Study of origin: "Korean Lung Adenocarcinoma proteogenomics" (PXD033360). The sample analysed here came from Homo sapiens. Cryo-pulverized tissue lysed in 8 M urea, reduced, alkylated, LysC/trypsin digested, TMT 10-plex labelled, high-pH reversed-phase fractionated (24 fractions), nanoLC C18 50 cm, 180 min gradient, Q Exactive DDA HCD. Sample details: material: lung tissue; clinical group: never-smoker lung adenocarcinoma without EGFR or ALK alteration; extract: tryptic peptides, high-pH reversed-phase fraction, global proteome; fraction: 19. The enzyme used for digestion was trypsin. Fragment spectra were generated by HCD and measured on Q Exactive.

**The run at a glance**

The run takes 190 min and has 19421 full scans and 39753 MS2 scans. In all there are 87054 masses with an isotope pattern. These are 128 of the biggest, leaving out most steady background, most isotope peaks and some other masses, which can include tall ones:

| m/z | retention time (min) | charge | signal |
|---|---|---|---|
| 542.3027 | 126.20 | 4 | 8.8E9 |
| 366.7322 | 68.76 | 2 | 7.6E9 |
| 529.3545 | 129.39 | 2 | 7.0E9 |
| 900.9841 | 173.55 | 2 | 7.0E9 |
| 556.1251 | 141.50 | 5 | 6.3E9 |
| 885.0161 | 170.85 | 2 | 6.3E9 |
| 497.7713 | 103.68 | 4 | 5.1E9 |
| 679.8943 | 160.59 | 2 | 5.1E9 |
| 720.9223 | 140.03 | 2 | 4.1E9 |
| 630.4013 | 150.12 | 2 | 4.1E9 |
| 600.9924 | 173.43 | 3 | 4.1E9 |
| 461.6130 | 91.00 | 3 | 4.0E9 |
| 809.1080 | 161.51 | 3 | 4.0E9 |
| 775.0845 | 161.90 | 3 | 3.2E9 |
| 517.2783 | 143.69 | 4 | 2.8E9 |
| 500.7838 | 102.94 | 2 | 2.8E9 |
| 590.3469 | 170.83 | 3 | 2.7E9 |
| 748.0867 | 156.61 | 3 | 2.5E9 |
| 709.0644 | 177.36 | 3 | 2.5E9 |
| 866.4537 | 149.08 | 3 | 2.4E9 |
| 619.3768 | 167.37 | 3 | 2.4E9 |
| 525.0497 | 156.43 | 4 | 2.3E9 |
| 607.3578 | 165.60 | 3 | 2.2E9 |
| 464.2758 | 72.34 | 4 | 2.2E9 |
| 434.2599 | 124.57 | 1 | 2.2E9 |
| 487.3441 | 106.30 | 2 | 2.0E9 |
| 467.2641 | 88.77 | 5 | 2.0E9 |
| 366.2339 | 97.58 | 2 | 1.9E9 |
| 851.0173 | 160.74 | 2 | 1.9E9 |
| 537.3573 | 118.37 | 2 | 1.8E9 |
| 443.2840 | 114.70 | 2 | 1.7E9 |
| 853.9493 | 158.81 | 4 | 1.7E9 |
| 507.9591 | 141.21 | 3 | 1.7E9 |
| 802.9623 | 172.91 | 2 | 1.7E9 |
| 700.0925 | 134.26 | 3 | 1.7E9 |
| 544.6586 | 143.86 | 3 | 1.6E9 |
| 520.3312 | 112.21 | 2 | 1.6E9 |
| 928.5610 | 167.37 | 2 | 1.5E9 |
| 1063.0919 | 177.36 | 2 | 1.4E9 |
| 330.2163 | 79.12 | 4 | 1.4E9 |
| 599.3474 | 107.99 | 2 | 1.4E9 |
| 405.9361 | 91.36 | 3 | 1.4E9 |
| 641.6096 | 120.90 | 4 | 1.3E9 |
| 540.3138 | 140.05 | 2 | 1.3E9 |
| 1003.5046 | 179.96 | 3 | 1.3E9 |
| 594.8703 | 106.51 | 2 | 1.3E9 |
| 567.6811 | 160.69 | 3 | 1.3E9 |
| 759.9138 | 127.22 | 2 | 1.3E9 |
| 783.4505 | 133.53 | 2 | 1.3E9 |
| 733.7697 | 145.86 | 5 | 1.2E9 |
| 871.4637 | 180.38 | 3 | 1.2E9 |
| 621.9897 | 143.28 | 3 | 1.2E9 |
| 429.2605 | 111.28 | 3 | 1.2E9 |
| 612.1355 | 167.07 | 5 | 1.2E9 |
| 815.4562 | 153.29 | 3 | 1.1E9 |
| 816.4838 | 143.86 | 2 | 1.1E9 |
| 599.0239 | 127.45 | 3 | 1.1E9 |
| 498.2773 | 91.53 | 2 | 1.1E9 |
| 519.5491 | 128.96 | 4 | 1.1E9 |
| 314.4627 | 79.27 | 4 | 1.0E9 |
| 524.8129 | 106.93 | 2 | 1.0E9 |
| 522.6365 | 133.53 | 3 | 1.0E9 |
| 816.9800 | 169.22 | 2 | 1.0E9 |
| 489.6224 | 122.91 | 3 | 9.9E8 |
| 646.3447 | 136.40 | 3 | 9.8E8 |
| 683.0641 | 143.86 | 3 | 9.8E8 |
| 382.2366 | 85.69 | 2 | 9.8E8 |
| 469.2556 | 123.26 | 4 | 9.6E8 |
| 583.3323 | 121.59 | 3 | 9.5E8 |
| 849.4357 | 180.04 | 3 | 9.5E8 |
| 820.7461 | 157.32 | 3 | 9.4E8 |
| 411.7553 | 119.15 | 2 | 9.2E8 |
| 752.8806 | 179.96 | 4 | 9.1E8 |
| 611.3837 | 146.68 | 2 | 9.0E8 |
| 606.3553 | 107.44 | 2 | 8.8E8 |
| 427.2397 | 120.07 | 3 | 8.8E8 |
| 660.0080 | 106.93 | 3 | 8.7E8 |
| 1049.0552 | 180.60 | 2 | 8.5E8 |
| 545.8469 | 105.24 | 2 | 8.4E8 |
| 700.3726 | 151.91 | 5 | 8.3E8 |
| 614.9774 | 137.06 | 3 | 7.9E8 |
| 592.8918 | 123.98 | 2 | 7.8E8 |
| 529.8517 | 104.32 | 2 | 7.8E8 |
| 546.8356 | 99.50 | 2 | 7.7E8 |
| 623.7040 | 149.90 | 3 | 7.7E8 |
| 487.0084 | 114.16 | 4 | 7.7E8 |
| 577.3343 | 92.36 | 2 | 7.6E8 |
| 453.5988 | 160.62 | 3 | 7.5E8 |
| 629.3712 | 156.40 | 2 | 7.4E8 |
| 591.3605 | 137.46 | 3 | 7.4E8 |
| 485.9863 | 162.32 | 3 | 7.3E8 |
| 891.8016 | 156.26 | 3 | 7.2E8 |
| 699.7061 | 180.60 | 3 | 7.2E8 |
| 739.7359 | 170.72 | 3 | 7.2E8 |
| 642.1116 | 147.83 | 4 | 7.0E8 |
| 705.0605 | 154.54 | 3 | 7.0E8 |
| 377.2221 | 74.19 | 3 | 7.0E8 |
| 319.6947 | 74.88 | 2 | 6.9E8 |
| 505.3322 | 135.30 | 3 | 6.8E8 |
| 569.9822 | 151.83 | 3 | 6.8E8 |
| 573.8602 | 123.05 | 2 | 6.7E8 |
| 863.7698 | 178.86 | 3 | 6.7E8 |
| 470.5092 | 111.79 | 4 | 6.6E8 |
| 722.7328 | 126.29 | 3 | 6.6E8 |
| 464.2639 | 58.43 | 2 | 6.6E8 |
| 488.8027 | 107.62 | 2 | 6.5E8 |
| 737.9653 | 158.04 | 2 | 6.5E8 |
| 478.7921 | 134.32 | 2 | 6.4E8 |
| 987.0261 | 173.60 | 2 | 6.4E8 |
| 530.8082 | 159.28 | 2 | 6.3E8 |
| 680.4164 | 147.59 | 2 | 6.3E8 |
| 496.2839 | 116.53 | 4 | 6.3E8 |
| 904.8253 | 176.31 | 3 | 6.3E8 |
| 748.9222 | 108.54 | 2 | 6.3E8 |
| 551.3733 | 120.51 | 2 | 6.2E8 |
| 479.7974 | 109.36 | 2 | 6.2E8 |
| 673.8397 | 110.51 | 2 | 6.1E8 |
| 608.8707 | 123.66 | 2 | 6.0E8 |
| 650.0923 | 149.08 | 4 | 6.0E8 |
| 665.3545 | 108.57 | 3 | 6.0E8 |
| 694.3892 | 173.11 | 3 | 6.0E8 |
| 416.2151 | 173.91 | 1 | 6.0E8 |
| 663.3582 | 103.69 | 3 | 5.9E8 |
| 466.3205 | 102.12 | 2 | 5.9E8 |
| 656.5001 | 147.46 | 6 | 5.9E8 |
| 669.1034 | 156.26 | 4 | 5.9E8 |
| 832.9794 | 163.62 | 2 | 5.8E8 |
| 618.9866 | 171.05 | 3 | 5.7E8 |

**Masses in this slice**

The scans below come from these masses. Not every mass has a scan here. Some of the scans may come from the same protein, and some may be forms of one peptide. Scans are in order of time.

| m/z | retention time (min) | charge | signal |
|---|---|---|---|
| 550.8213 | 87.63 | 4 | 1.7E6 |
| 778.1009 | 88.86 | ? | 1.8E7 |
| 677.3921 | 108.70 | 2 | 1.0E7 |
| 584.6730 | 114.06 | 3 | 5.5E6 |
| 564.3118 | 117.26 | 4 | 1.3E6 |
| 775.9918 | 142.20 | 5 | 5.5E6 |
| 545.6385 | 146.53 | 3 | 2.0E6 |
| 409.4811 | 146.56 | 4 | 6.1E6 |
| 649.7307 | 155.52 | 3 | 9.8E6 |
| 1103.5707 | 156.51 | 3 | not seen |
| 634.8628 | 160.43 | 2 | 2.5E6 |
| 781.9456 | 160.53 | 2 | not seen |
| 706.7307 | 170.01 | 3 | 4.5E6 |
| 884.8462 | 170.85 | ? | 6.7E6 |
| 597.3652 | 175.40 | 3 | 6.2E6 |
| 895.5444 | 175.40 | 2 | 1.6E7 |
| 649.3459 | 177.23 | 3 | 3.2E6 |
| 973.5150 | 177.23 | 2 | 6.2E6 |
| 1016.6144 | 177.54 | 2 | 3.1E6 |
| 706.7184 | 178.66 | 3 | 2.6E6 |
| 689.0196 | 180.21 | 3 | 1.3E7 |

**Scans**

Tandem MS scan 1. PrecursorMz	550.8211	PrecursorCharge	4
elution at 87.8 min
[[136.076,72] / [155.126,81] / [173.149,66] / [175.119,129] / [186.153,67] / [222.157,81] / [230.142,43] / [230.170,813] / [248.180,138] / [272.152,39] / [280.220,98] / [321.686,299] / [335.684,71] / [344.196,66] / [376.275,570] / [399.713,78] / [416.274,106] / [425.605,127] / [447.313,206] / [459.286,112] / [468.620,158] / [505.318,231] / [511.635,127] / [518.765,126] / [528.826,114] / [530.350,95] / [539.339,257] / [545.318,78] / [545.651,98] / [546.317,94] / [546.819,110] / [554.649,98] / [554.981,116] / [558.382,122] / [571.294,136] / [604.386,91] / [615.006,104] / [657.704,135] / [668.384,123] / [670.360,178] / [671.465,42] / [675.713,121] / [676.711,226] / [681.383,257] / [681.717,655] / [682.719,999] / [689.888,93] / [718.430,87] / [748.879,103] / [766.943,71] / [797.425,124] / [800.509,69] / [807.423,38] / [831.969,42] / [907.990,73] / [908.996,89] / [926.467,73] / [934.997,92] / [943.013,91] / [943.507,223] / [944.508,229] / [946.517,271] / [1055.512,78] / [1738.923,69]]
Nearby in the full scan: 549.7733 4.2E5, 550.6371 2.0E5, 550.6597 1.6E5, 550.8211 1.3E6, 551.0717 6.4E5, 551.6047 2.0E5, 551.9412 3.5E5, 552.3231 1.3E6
Marked peaks: y1 376.275, y2 539.339, y3 668.384, y4 797.425, y5 926.467, y6 1055.512, y9²⁺ 807.423, b5³⁺ 425.605, b6³⁺ 468.620, b7²⁺ 766.943, b7³⁺ 511.635, b8³⁺ 554.649, precursor-H2O⁴⁺ 546.317, imm(Y) 136.076, whole tag 230.170, b8³⁺ iso1 554.981
Proposed peptide: (tmt)-K(tmt)NSK(tmt)EEEEYK(tmt)
Confidence: almost certain, 99%
Source protein: Formin-binding protein 1 (FNBP1, Q96RU3)

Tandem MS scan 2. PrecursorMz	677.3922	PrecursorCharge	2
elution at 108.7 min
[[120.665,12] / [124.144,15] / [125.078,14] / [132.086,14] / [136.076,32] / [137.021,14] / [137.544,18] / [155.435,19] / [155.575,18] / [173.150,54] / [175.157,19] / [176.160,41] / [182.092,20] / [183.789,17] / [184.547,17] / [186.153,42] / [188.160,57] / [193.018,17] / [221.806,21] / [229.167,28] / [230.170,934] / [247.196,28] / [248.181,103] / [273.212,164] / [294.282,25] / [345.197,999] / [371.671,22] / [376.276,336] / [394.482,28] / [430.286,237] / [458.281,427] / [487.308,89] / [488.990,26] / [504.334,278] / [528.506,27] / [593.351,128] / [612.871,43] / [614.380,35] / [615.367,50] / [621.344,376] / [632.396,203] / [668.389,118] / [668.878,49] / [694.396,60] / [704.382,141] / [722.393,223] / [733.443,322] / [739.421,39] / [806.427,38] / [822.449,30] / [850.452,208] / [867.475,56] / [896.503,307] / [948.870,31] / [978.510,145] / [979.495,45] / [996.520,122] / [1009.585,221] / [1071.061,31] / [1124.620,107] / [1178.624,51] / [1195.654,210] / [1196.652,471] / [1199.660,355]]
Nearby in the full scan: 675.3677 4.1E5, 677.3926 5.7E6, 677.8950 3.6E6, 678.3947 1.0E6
Marked peaks: y1 376.276, y2 504.334, y3 632.396, y4 733.443, y5 896.503, y6 1009.585, b1 345.197, b2 458.281, b3 621.344, b4 722.393, b5 850.452, b6 978.510, y2-NH3 487.308, y3-H2O 614.380, y3-NH3 615.367, b4-H2O 704.382, a2 430.286, a3 593.351, a4 694.396, precursor-H2O²⁺ 668.389, precursor-NH3²⁺ 668.878, imm(Y) 136.076, whole tag 230.170
Proposed peptide: (tmt)-DLYTQQK(tmt)
Confidence: almost certain, 99%
Source protein: Protein LZIC (LZIC, Q8WZA0)

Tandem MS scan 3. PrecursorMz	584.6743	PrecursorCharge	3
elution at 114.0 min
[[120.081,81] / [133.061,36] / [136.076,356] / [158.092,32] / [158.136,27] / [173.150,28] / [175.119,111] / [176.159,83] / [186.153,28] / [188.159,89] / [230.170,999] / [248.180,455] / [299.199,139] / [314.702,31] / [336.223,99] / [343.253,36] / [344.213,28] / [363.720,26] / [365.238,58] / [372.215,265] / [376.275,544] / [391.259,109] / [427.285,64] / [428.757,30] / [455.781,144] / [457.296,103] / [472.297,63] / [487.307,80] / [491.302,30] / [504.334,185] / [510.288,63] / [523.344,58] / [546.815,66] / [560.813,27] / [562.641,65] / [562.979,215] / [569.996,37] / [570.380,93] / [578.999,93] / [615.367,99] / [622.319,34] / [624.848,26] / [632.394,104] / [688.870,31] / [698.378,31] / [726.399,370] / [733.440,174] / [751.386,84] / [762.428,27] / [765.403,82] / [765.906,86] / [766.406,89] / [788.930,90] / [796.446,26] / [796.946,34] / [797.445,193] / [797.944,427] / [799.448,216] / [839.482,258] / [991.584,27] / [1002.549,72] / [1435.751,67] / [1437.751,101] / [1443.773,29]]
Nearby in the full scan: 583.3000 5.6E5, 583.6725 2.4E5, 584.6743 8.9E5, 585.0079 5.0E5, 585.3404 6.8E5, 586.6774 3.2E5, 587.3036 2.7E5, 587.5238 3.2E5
Relative to scan 2, the neutral mass is about 398.23 Da heavier. The peaks in common include that scan's y1, y2, y3 and y4.
Marked peaks: y1 376.275, y2 504.334, y3 632.394, y4 733.440, b1 343.253, b2 472.297, b3²⁺ 314.702, b4²⁺ 372.215, b5²⁺ 428.757, b6²⁺ 510.288, b7²⁺ 560.813, b8²⁺ 624.848, b9²⁺ 688.870, y2-NH3 487.307, y3-NH3 615.367, y6-H2O 991.584, b4-NH3 726.399, b5-NH3 839.482, b6-NH3 1002.549, precursor-NH3³⁺ 578.999, imm(Y) 136.076, whole tag 230.170
Proposed peptide: (tmt)-LERDLYTQQK(tmt)
Confidence: almost certain, 99%
Source protein: Protein LZIC (LZIC, Q8WZA0)

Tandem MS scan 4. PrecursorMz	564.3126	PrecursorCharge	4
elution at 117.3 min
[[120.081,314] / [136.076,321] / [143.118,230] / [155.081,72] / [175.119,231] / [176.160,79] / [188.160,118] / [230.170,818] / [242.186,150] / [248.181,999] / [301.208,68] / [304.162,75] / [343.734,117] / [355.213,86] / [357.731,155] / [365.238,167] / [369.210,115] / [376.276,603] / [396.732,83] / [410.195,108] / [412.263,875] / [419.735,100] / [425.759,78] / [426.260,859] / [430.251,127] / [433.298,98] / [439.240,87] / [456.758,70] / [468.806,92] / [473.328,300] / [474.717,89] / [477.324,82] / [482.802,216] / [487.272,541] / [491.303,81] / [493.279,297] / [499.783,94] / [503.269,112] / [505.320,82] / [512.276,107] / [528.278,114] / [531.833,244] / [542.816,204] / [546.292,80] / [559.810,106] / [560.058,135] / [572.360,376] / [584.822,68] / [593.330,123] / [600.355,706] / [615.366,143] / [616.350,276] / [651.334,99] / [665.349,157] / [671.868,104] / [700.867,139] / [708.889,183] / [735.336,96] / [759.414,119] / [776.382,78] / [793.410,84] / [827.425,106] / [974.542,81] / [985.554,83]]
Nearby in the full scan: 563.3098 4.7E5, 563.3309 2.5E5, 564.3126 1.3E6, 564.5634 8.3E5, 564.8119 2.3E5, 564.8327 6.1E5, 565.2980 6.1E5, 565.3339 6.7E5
Marked peaks: no assignments
Proposed peptide: unassigned

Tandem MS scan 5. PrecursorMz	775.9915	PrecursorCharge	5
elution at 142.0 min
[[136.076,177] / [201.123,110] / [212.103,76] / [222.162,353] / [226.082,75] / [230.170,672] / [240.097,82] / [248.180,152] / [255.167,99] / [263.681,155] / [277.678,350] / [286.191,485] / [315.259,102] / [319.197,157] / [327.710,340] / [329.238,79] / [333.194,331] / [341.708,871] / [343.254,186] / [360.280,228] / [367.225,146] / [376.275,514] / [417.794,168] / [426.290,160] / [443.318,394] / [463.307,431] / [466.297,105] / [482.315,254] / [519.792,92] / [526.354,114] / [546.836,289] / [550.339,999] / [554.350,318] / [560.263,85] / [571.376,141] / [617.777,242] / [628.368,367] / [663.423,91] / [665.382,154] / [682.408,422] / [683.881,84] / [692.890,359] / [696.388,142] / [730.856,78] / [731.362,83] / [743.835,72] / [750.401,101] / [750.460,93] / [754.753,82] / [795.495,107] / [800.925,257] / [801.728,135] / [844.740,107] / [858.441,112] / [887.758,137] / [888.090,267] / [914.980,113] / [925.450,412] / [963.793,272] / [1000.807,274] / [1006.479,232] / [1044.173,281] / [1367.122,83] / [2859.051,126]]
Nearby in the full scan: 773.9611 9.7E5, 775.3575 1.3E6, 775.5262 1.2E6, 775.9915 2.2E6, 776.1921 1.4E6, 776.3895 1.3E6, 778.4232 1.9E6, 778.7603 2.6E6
Marked peaks: y1 376.275, y3²⁺ 417.794, y4²⁺ 482.315, y5²⁺ 546.836, y6²⁺ 628.368, y7²⁺ 692.890, y8²⁺ 750.401, y9²⁺ 800.925, y10²⁺ 858.441, y11²⁺ 914.980, y15³⁺ 801.728, y16³⁺ 844.740, y17³⁺ 887.758, y18³⁺ 925.450, y19³⁺ 963.793, y20³⁺ 1006.479, y21³⁺ 1044.173, b1 343.254, y7-H2O²⁺ 683.881, b2-CH4SO 426.290, b3-CH4SO 554.350, b4-CH4SO 682.408, b5-CH4SO 795.495, a1 315.259, imm(Y) 136.076, whole tag 230.170, y17³⁺ iso1 888.090
Proposed peptide: (tmt)-LM(ox)QQLQDLEEC(cam)REELDTDEYEETK(tmt)K(tmt)
Confidence: almost certain, 99%
Source protein: Protein LZIC (LZIC, Q8WZA0)

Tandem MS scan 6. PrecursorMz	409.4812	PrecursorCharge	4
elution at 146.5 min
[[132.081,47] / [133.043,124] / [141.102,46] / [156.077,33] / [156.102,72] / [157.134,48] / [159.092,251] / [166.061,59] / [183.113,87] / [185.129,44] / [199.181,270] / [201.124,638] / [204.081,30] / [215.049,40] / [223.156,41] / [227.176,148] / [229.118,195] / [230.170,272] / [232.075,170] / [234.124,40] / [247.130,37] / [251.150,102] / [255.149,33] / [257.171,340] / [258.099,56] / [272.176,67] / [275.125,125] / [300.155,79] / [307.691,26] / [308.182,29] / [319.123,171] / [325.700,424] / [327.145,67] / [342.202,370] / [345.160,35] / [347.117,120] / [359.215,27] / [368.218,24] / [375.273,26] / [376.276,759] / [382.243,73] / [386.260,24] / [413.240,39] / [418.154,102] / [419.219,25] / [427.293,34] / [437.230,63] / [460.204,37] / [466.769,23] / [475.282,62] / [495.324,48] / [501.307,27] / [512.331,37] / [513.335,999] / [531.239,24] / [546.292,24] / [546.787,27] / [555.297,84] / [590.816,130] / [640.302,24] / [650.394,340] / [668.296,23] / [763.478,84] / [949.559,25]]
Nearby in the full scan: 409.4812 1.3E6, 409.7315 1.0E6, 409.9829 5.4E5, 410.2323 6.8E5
Marked peaks: y1 376.276, y2 513.335, y2²⁺ 257.171, y3 650.394, y3²⁺ 325.700, y4 763.478, y4²⁺ 382.243, y5 949.559, y5²⁺ 475.282, y6²⁺ 555.297, y7²⁺ 590.816, b2 227.176, b3 342.202, y2-H2O 495.324, y5-NH3²⁺ 466.769, y6-NH3²⁺ 546.787, a2 199.181, IA-CO internal 157.134, IA internal 185.129, LD-CO internal 201.124, AC(cam)-CO internal 204.081, IH-CO internal 223.156, LD internal 229.118, AC(cam) internal 232.075, HH-CO internal 247.130, IH internal 251.150, HH internal 275.125, DIA internal 300.155, C(cam)W-CO internal 319.123, IAC(cam) internal 345.160, C(cam)W internal 347.117, LDIA internal 413.240, AC(cam)W internal 418.154, WIH internal 437.230, C(cam)WI internal 460.204, IAC(cam)W internal 531.239, imm(C(cam)) 133.043, imm(W) 159.092, whole tag 230.170
Proposed peptide: LLDIAC(cam)WIHHK(tmt)
Confidence: almost certain, 99%
Source protein: Cathepsin D (CTSD, P07339)

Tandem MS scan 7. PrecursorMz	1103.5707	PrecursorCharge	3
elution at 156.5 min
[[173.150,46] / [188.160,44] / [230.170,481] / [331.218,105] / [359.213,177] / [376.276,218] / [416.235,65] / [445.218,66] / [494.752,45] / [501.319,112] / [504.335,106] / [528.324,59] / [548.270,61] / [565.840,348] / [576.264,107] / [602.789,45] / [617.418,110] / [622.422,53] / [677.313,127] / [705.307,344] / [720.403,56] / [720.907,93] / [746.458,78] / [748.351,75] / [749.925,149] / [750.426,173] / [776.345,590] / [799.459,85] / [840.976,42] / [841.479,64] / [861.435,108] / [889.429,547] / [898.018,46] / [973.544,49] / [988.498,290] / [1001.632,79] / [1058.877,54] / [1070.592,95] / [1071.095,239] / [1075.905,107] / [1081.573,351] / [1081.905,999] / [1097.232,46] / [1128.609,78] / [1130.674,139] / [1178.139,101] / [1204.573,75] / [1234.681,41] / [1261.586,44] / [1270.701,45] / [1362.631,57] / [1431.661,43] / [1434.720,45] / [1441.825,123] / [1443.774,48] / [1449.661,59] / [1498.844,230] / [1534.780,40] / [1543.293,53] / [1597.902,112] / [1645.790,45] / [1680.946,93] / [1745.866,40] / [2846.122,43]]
Marked peaks: y1 376.276, y2 504.335, y3 617.418, y4 746.458, y6 1001.632, y6²⁺ 501.319, y7 1130.674, y7²⁺ 565.840, y10 1441.825, y11 1498.844, y11²⁺ 749.925, y12 1597.902, y12²⁺ 799.459, b1 359.213, b2 416.235, b3 576.264, b4 705.307, b5 776.345, b6 889.429, b7 988.498, b9 1204.573, b10 1261.586, b11 1362.631, b12 1449.661, y13-CH4SO 1680.946, b12-H2O 1431.661, b14-CH4SO 1645.790, a1 331.218, a3 548.270, a4 677.313, a5 748.351, a6 861.435, precursor-CH4SO³⁺ 1081.573, precursor-NH3³⁺ 1097.232, whole tag 230.170, y11²⁺ iso1 750.426, precursor-CH4SO³⁺ iso1 1081.905
Proposed peptide: (tmt)-EGC(cam)EAIVDTGTSLM(ox)VGPVDEVRELQK(tmt) via the M+2 peak
Confidence: almost certain, 99%
Source protein: Cathepsin D (CTSD, P07339)

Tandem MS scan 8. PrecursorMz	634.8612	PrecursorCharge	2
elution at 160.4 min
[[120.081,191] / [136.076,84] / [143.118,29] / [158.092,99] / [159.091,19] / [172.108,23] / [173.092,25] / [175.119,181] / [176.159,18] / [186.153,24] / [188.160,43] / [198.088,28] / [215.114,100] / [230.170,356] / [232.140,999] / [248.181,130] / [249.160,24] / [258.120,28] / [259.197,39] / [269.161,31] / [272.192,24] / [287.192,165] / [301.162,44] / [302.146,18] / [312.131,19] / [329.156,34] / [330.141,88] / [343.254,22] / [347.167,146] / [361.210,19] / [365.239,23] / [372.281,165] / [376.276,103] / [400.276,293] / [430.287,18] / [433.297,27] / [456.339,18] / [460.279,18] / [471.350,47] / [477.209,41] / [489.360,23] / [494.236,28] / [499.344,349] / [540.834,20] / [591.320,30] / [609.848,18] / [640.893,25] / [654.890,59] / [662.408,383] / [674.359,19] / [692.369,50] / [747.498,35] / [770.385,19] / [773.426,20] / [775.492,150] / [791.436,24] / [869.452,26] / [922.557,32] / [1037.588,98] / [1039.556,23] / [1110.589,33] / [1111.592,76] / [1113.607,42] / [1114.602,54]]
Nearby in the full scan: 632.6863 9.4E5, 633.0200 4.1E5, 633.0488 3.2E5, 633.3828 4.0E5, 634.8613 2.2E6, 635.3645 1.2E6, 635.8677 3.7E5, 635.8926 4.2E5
Marked peaks: y1 175.119, y2 232.140, y3 347.167, y4 494.236, y6 770.385, y7 869.452, b1 287.192, b2 400.276, b3 499.344, b4 662.408, b5 775.492, b6 922.557, b7 1037.588, y1-NH3 158.092, y2-NH3 215.114, y3-H2O 329.156, y3-NH3 330.141, y4-NH3 477.209, a1 259.197, a2 372.281, a3 471.350, a5 747.498, imm(F) 120.081, imm(Y) 136.076, whole tag 230.170
Proposed peptide: (tmt)-GIVYIFN(deam)GR
Confidence: almost certain, 99%
Source protein: Integrin alpha-V (ITGAV, P06756)

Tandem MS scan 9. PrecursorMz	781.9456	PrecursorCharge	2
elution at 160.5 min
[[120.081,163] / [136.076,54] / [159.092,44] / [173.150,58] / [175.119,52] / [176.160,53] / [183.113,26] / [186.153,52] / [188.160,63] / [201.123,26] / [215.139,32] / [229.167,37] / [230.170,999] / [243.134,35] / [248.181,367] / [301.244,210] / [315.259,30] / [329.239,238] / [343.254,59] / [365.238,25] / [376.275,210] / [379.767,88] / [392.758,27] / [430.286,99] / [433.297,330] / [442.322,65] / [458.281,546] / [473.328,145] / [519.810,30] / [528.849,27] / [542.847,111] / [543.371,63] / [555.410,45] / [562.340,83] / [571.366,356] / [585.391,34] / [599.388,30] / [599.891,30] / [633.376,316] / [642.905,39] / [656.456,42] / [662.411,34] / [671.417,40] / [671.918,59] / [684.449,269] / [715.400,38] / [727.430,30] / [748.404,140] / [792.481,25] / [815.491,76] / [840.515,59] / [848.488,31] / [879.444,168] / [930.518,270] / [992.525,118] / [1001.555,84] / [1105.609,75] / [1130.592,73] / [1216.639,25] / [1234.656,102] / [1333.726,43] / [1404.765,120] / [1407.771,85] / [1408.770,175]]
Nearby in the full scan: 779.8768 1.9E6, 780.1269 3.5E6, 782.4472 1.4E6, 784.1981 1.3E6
Marked peaks: y1 376.275, y2 433.297, y3 562.340, y4 633.376, y5 748.404, y6 879.444, y7 992.525, y8 1105.609, y9 1234.656, b1 329.239, b2 458.281, b3 571.366, b4 684.449, b5 815.491, b6 930.518, b7 1001.555, b8 1130.592, y9-H2O 1216.639, a1 301.244, a2 430.286, a3 543.371, a4 656.456, EL-CO internal 215.139, EL internal 243.134, whole tag 230.170
Proposed peptide: (tmt)-VELLMDAEGK(tmt)
Confidence: almost certain, 99%
Source protein: Heterogeneous nuclear ribonucleoprotein M (HNRNPM, P52272)

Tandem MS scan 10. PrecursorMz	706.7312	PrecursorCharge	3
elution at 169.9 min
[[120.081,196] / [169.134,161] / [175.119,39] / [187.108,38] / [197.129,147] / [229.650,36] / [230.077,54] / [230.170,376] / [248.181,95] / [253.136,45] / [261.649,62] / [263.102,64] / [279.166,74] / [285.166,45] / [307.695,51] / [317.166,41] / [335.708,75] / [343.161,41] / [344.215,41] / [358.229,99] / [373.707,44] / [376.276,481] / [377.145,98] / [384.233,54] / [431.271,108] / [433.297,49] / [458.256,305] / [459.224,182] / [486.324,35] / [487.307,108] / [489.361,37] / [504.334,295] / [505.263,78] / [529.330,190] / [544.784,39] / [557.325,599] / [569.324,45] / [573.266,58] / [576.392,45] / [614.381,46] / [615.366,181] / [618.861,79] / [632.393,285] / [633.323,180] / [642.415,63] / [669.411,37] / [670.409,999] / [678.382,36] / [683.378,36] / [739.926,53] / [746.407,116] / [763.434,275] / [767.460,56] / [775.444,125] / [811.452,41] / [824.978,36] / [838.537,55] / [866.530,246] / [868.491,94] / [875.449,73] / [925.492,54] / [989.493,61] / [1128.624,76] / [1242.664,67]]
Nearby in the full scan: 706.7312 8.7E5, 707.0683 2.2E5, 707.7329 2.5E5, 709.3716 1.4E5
Marked peaks: y1 376.276, y2 504.334, y3 632.393, y4 763.434, b1 344.215, b2 458.256, b3 557.325, b4 670.409, b5 767.460, b6 866.530, b8 1128.624, b9 1242.664, y2-H2O 486.324, y2-NH3 487.307, y3-H2O 614.381, y3-NH3 615.366, y4-NH3 746.407, y4-NH3²⁺ 373.707, y7-NH3²⁺ 544.784, a3 529.330, a4 642.415, a6 838.537, PV-CO internal 169.134, PV internal 197.129, DN internal 230.077, FD internal 263.102, DNL internal 343.161, FDN internal 377.145, PVFD internal 459.224, PVFDN internal 573.266, imm(F) 120.081, whole tag 230.170
Proposed peptide: (tmt)-NNVLPVFDNLMQQK(tmt)
Confidence: almost certain, 99%
Source protein: Cathepsin D (CTSD, P07339)

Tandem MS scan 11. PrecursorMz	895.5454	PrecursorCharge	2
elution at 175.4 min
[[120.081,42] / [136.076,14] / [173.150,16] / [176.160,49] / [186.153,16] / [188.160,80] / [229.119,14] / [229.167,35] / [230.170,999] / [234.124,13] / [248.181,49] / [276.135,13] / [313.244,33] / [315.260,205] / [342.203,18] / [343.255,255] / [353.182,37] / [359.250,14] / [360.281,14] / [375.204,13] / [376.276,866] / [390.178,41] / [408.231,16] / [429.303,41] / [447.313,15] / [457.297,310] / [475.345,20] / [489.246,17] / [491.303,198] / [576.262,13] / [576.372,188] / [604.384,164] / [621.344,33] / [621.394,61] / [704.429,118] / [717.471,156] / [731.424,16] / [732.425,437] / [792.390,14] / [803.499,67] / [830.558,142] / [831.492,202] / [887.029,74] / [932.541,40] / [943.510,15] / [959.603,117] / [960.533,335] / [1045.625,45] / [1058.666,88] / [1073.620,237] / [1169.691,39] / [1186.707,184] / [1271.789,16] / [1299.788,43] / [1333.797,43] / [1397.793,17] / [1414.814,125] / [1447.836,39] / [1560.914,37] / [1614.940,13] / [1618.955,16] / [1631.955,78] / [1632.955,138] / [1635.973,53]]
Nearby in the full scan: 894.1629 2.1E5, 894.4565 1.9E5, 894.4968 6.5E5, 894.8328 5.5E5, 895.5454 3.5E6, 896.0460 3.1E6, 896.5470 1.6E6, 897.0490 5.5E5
Marked peaks: y1 376.276, y2 491.303, y3 604.384, y4 717.471, y5 830.558, y6 959.603, y7 1058.666, y9 1333.797, y10 1447.836, b1 343.255, b2 457.297, b4 732.425, b5 831.492, b6 960.533, b7 1073.620, b8 1186.707, b9 1299.788, b10 1414.814, y1-NH3 359.250, b6-NH3 943.510, b10-NH3 1397.793, a1 315.260, a2 429.303, a3 576.372, a4 704.429, a5 803.499, a6 932.541, a7 1045.625, a9 1271.789, precursor-NH3²⁺ 887.029, VE internal 229.119, FQ internal 276.135, VEL internal 342.203, FQV internal 375.204, NFQ internal 390.178, NFQV internal 489.246, imm(F) 120.081, whole tag 230.170
Proposed peptide: (tmt)-LNFQVELLLDK(tmt)
Confidence: almost certain, 99%
Source protein: Integrin alpha-V (ITGAV, P06756)

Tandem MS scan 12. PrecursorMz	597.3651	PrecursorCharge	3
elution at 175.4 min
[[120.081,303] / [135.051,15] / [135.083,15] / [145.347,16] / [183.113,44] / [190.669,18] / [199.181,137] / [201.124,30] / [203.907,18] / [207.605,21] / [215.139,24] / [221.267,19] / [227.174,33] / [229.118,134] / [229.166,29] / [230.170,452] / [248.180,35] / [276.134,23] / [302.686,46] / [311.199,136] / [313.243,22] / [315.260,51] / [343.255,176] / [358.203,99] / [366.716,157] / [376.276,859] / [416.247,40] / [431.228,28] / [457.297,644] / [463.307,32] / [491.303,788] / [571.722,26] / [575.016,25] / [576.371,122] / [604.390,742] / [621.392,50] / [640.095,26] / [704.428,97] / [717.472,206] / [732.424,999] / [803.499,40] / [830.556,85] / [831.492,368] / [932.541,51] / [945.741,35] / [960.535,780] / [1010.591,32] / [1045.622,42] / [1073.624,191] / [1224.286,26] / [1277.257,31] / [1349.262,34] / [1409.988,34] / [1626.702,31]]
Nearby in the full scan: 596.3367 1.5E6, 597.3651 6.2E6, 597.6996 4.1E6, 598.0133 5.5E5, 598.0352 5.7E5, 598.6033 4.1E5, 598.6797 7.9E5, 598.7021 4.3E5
The same neutral mass as scan 11, at another charge and at about the same time. Shared peaks include scan 11's b5, b6, b7, y1, y2, y3, y4 and y5.
Marked peaks: y1 376.276, y2 491.303, y3 604.390, y4 717.472, y5 830.556, b1 343.255, b2 457.297, b4 732.424, b5 831.492, b6 960.535, b7 1073.624, a1 315.260, a3 576.371, a4 704.428, a5 803.499, a6 932.541, a7 1045.622, LL-CO internal 199.181, VE-CO internal 201.124, LL internal 227.174, VE internal 229.118, FQ internal 276.134, imm(F) 120.081, whole tag 230.170
Proposed peptide: (tmt)-LNFQVELLLDK(tmt)
Confidence: almost certain, 99%
Source protein: Integrin alpha-V (ITGAV, P06756)

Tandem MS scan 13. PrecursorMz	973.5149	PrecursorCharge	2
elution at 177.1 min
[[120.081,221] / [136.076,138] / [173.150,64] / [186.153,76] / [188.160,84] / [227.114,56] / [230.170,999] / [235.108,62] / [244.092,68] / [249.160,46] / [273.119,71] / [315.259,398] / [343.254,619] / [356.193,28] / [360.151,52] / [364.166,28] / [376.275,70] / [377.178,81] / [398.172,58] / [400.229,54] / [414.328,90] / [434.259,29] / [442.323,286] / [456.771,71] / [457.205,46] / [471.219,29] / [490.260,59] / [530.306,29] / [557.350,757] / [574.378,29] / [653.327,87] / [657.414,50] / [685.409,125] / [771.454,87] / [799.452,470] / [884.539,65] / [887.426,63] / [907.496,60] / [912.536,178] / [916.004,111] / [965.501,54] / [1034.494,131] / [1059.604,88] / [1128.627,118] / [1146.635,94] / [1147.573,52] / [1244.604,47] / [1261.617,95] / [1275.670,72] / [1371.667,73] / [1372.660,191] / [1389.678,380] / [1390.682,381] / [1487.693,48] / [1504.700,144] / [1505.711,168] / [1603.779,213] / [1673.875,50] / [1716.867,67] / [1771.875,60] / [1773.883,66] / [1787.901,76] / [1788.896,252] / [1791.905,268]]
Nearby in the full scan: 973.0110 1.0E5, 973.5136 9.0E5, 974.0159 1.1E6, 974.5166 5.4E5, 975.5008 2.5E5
Marked peaks: y3 377.178, y4 490.260, y5 653.327, y7 887.426, y8 1034.494, y9 1147.573, y10 1261.617, y11 1389.678, y12 1504.700, y13 1603.779, b1 343.254, b2 442.323, b3 557.350, b4 685.409, b5 799.452, b6 912.536, b7 1059.604, b8 1146.635, y2-NH3 273.119, y3-NH3 360.151, y10-NH3 1244.604, y11-H2O 1371.667, y11-NH3 1372.660, y12-NH3 1487.693, b8-H2O 1128.627, a1 315.259, a2 414.328, a4 657.414, a5 771.454, a6 884.539, FS internal 235.108, DQ internal 244.092, QNI internal 356.193, SFY internal 398.172, VDQN internal 457.205, DQNI internal 471.219, imm(F) 120.081, imm(Y) 136.076, whole tag 230.170, y11 iso1 1390.682, y12 iso1 1505.711
Proposed peptide: (tmt)-LVDQNIFSFYLSRD
Confidence: almost certain, 99%
Source protein: Cathepsin D (CTSD, P07339)

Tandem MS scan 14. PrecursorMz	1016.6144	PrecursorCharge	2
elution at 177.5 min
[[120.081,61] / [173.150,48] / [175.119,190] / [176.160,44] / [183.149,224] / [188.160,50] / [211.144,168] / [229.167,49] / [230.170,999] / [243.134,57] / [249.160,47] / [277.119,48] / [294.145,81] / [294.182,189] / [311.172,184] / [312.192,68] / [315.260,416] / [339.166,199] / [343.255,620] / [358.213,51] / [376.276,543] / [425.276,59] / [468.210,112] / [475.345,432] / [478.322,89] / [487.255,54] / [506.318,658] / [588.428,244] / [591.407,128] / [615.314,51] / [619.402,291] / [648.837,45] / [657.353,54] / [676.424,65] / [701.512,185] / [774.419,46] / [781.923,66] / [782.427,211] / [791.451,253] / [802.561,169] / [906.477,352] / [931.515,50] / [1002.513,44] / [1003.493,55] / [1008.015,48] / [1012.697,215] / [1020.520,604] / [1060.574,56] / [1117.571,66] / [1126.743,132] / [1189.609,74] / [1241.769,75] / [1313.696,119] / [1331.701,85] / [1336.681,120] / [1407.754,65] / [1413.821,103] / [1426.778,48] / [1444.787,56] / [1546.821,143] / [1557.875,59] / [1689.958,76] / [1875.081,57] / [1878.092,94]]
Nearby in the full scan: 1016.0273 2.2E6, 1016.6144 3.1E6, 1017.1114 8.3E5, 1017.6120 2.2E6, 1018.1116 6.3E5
Marked peaks: y1 376.276, y2 475.345, y3 588.428, y4 701.512, y5 802.561, y7 1012.697, y8 1126.743, y9 1241.769, y11 1413.821, y13 1689.958, b1 343.255, b2 506.318, b3 619.402, b4 676.424, b5 791.451, b6 906.477, b7 1020.520, b8 1117.571, b10 1331.701, b11 1444.787, b12 1557.875, b7-H2O 1002.513, b7-NH3 1003.493, b10-H2O 1313.696, b11-H2O 1426.778, a1 315.260, a2 478.322, a3 591.407, PL-CO internal 183.149, PL internal 211.144, PLT-H2O internal 294.182, PLT internal 312.192, PLTL internal 425.276, whole tag 230.170
Proposed peptide: (tmt)-IYIGDDNPLTLIVK(tmt)
Confidence: highly likely, 90%
Source protein: Integrin alpha-V (ITGAV, P06756)

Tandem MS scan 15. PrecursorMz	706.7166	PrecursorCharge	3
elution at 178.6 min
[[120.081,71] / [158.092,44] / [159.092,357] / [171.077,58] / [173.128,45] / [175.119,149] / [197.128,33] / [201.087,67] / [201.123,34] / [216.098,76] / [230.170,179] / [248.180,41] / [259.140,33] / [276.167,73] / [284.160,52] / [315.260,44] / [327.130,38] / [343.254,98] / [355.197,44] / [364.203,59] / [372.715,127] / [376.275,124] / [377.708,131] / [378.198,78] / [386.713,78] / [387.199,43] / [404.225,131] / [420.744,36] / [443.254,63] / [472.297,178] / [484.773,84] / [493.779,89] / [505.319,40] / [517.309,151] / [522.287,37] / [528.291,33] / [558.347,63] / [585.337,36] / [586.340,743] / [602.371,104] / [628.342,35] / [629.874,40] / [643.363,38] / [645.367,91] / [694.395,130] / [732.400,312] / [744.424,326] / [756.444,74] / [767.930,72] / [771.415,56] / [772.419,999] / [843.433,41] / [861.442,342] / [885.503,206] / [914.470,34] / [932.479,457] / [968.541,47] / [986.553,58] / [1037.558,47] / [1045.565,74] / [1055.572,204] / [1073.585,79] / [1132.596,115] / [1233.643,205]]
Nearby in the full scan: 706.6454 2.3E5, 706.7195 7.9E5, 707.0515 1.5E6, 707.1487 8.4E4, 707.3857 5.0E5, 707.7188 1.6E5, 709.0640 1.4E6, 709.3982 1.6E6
Marked peaks: y1 175.119, y2 276.167, y3 404.225, y4 517.309, y5 645.367, y6 732.400, y7 861.442, y8 932.479, y9 1045.565, y10 1132.596, y11 1233.643, b1 343.254, b2 472.297, b3 586.340, b4 772.419, b5 885.503, b6 986.553, b7 1073.585, y1-NH3 158.092, y2-NH3 259.140, y3-NH3 387.199, y5-NH3 628.342, y7-H2O 843.433, y8-H2O 914.470, b6-H2O 968.541, b7-H2O 1055.572, a1 315.260, a3 558.347, a4 744.424, SL-CO internal 173.128, AE internal 201.087, SL internal 201.123, SQ internal 216.098, imm(W) 159.092, whole tag 230.170
Proposed peptide: (tmt)-LENWITSLAESQLQTR
Confidence: almost certain, 99%
Source protein: Signal transducer and activator of transcription 3 (STAT3, P40763)

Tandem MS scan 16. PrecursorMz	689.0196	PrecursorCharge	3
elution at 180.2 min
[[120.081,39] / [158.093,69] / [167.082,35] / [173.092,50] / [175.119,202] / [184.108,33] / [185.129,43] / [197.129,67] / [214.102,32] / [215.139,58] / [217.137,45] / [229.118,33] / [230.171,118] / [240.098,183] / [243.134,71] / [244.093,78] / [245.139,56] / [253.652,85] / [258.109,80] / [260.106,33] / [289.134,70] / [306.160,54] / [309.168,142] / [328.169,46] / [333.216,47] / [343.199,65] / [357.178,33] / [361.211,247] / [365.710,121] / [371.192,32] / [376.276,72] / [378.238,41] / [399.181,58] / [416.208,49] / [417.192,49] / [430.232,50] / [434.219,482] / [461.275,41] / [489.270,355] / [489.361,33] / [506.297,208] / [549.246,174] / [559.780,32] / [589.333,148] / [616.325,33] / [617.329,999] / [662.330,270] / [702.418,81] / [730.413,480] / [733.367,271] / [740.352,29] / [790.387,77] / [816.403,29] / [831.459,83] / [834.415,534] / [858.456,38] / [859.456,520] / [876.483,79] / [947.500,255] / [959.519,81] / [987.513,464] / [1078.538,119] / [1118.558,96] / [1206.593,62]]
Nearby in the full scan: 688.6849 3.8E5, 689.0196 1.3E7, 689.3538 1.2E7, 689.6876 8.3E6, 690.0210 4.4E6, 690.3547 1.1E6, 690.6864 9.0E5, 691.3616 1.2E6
Marked peaks: y1 175.119, y2 306.160, y3 434.219, y4 549.246, y5 662.330, y6 733.367, y7 834.415, y8 947.500, y9 1078.538, y10 1206.593, b1 361.211, b2 489.270, b3 617.329, b4 730.413, b5 859.456, b6 987.513, b7 1118.558, y1-NH3 158.093, y2-NH3 289.134, y3-H2O 416.208, y3-NH3 417.192, y7-H2O 816.403, a1 333.216, a2 461.275, a3 589.333, a4 702.418, a5 831.459, a6 959.519, TA internal 173.092, AL internal 185.129, LT-H2O internal 197.129, LT internal 215.139, LD internal 229.118, EQ-H2O internal 240.098, LE internal 243.134, DQ internal 244.093, EQ internal 258.109, QM internal 260.106, LDQ internal 357.178, QLE internal 371.192, whole tag 230.171
Proposed peptide: (tmt)-MQQLEQMLTALDQMR
Confidence: almost certain, 99%
Source protein: Signal transducer and activator of transcription 3 (STAT3, P40763)

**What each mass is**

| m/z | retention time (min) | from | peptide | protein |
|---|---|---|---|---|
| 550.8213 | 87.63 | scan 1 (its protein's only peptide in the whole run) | (tmt)-K(tmt)NSK(tmt)EEEEYK(tmt) | FNBP1 (rests on one peptide) |
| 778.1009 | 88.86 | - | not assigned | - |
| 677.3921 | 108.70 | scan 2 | (tmt)-DLYTQQK(tmt) | LZIC |
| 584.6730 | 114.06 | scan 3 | (tmt)-LERDLYTQQK(tmt) | LZIC |
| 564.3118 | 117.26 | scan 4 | not assigned | - |
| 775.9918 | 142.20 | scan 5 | (tmt)-LM(ox)QQLQDLEEC(cam)REELDTDEYEETK(tmt)K(tmt) | LZIC |
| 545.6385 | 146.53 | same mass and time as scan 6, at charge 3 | LLDIAC(cam)WIHHK(tmt) | CTSD |
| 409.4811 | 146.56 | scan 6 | LLDIAC(cam)WIHHK(tmt) | CTSD |
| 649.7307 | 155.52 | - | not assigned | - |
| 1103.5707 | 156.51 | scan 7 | (tmt)-EGC(cam)EAIVDTGTSLM(ox)VGPVDEVRELQK(tmt) via the M+2 peak | CTSD |
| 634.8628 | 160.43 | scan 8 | (tmt)-GIVYIFN(deam)GR | ITGAV |
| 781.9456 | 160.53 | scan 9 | (tmt)-VELLMDAEGK(tmt) | HNRNPM |
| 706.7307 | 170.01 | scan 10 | (tmt)-NNVLPVFDNLMQQK(tmt) | CTSD |
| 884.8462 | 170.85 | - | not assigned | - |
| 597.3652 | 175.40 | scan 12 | (tmt)-LNFQVELLLDK(tmt) | ITGAV |
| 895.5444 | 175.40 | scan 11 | (tmt)-LNFQVELLLDK(tmt) | ITGAV |
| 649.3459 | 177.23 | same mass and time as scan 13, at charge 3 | (tmt)-LVDQNIFSFYLSRD | CTSD |
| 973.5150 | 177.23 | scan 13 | (tmt)-LVDQNIFSFYLSRD | CTSD |
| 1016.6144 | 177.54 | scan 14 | (tmt)-IYIGDDNPLTLIVK(tmt) | ITGAV |
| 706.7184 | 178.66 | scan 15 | (tmt)-LENWITSLAESQLQTR | STAT3 |
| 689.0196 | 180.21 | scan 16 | (tmt)-MQQLEQMLTALDQMR | STAT3 |

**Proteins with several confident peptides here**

- Scans 2, 3 and 5: 3 peptides of Protein LZIC (LZIC, Q8WZA0). These scans cover residues 23-47 and 122-131 of its 190 residues.
- Scans 6, 7, 10 and 13: 4 peptides of Cathepsin D (CTSD, P07339). These scans cover residues 112-122, 209-236 and 288-313 of its 412 residues.
- Scans 8, 11, 12 and 14: 3 peptides of Integrin alpha-V (ITGAV, P06756). These scans cover residues 401-409, 521-531 and 647-660 of its 1048 residues.
- Scans 15 and 16: 2 peptides of Signal transducer and activator of transcription 3 (STAT3, P40763). These scans cover residues 200-214 and 263-278 of its 770 residues.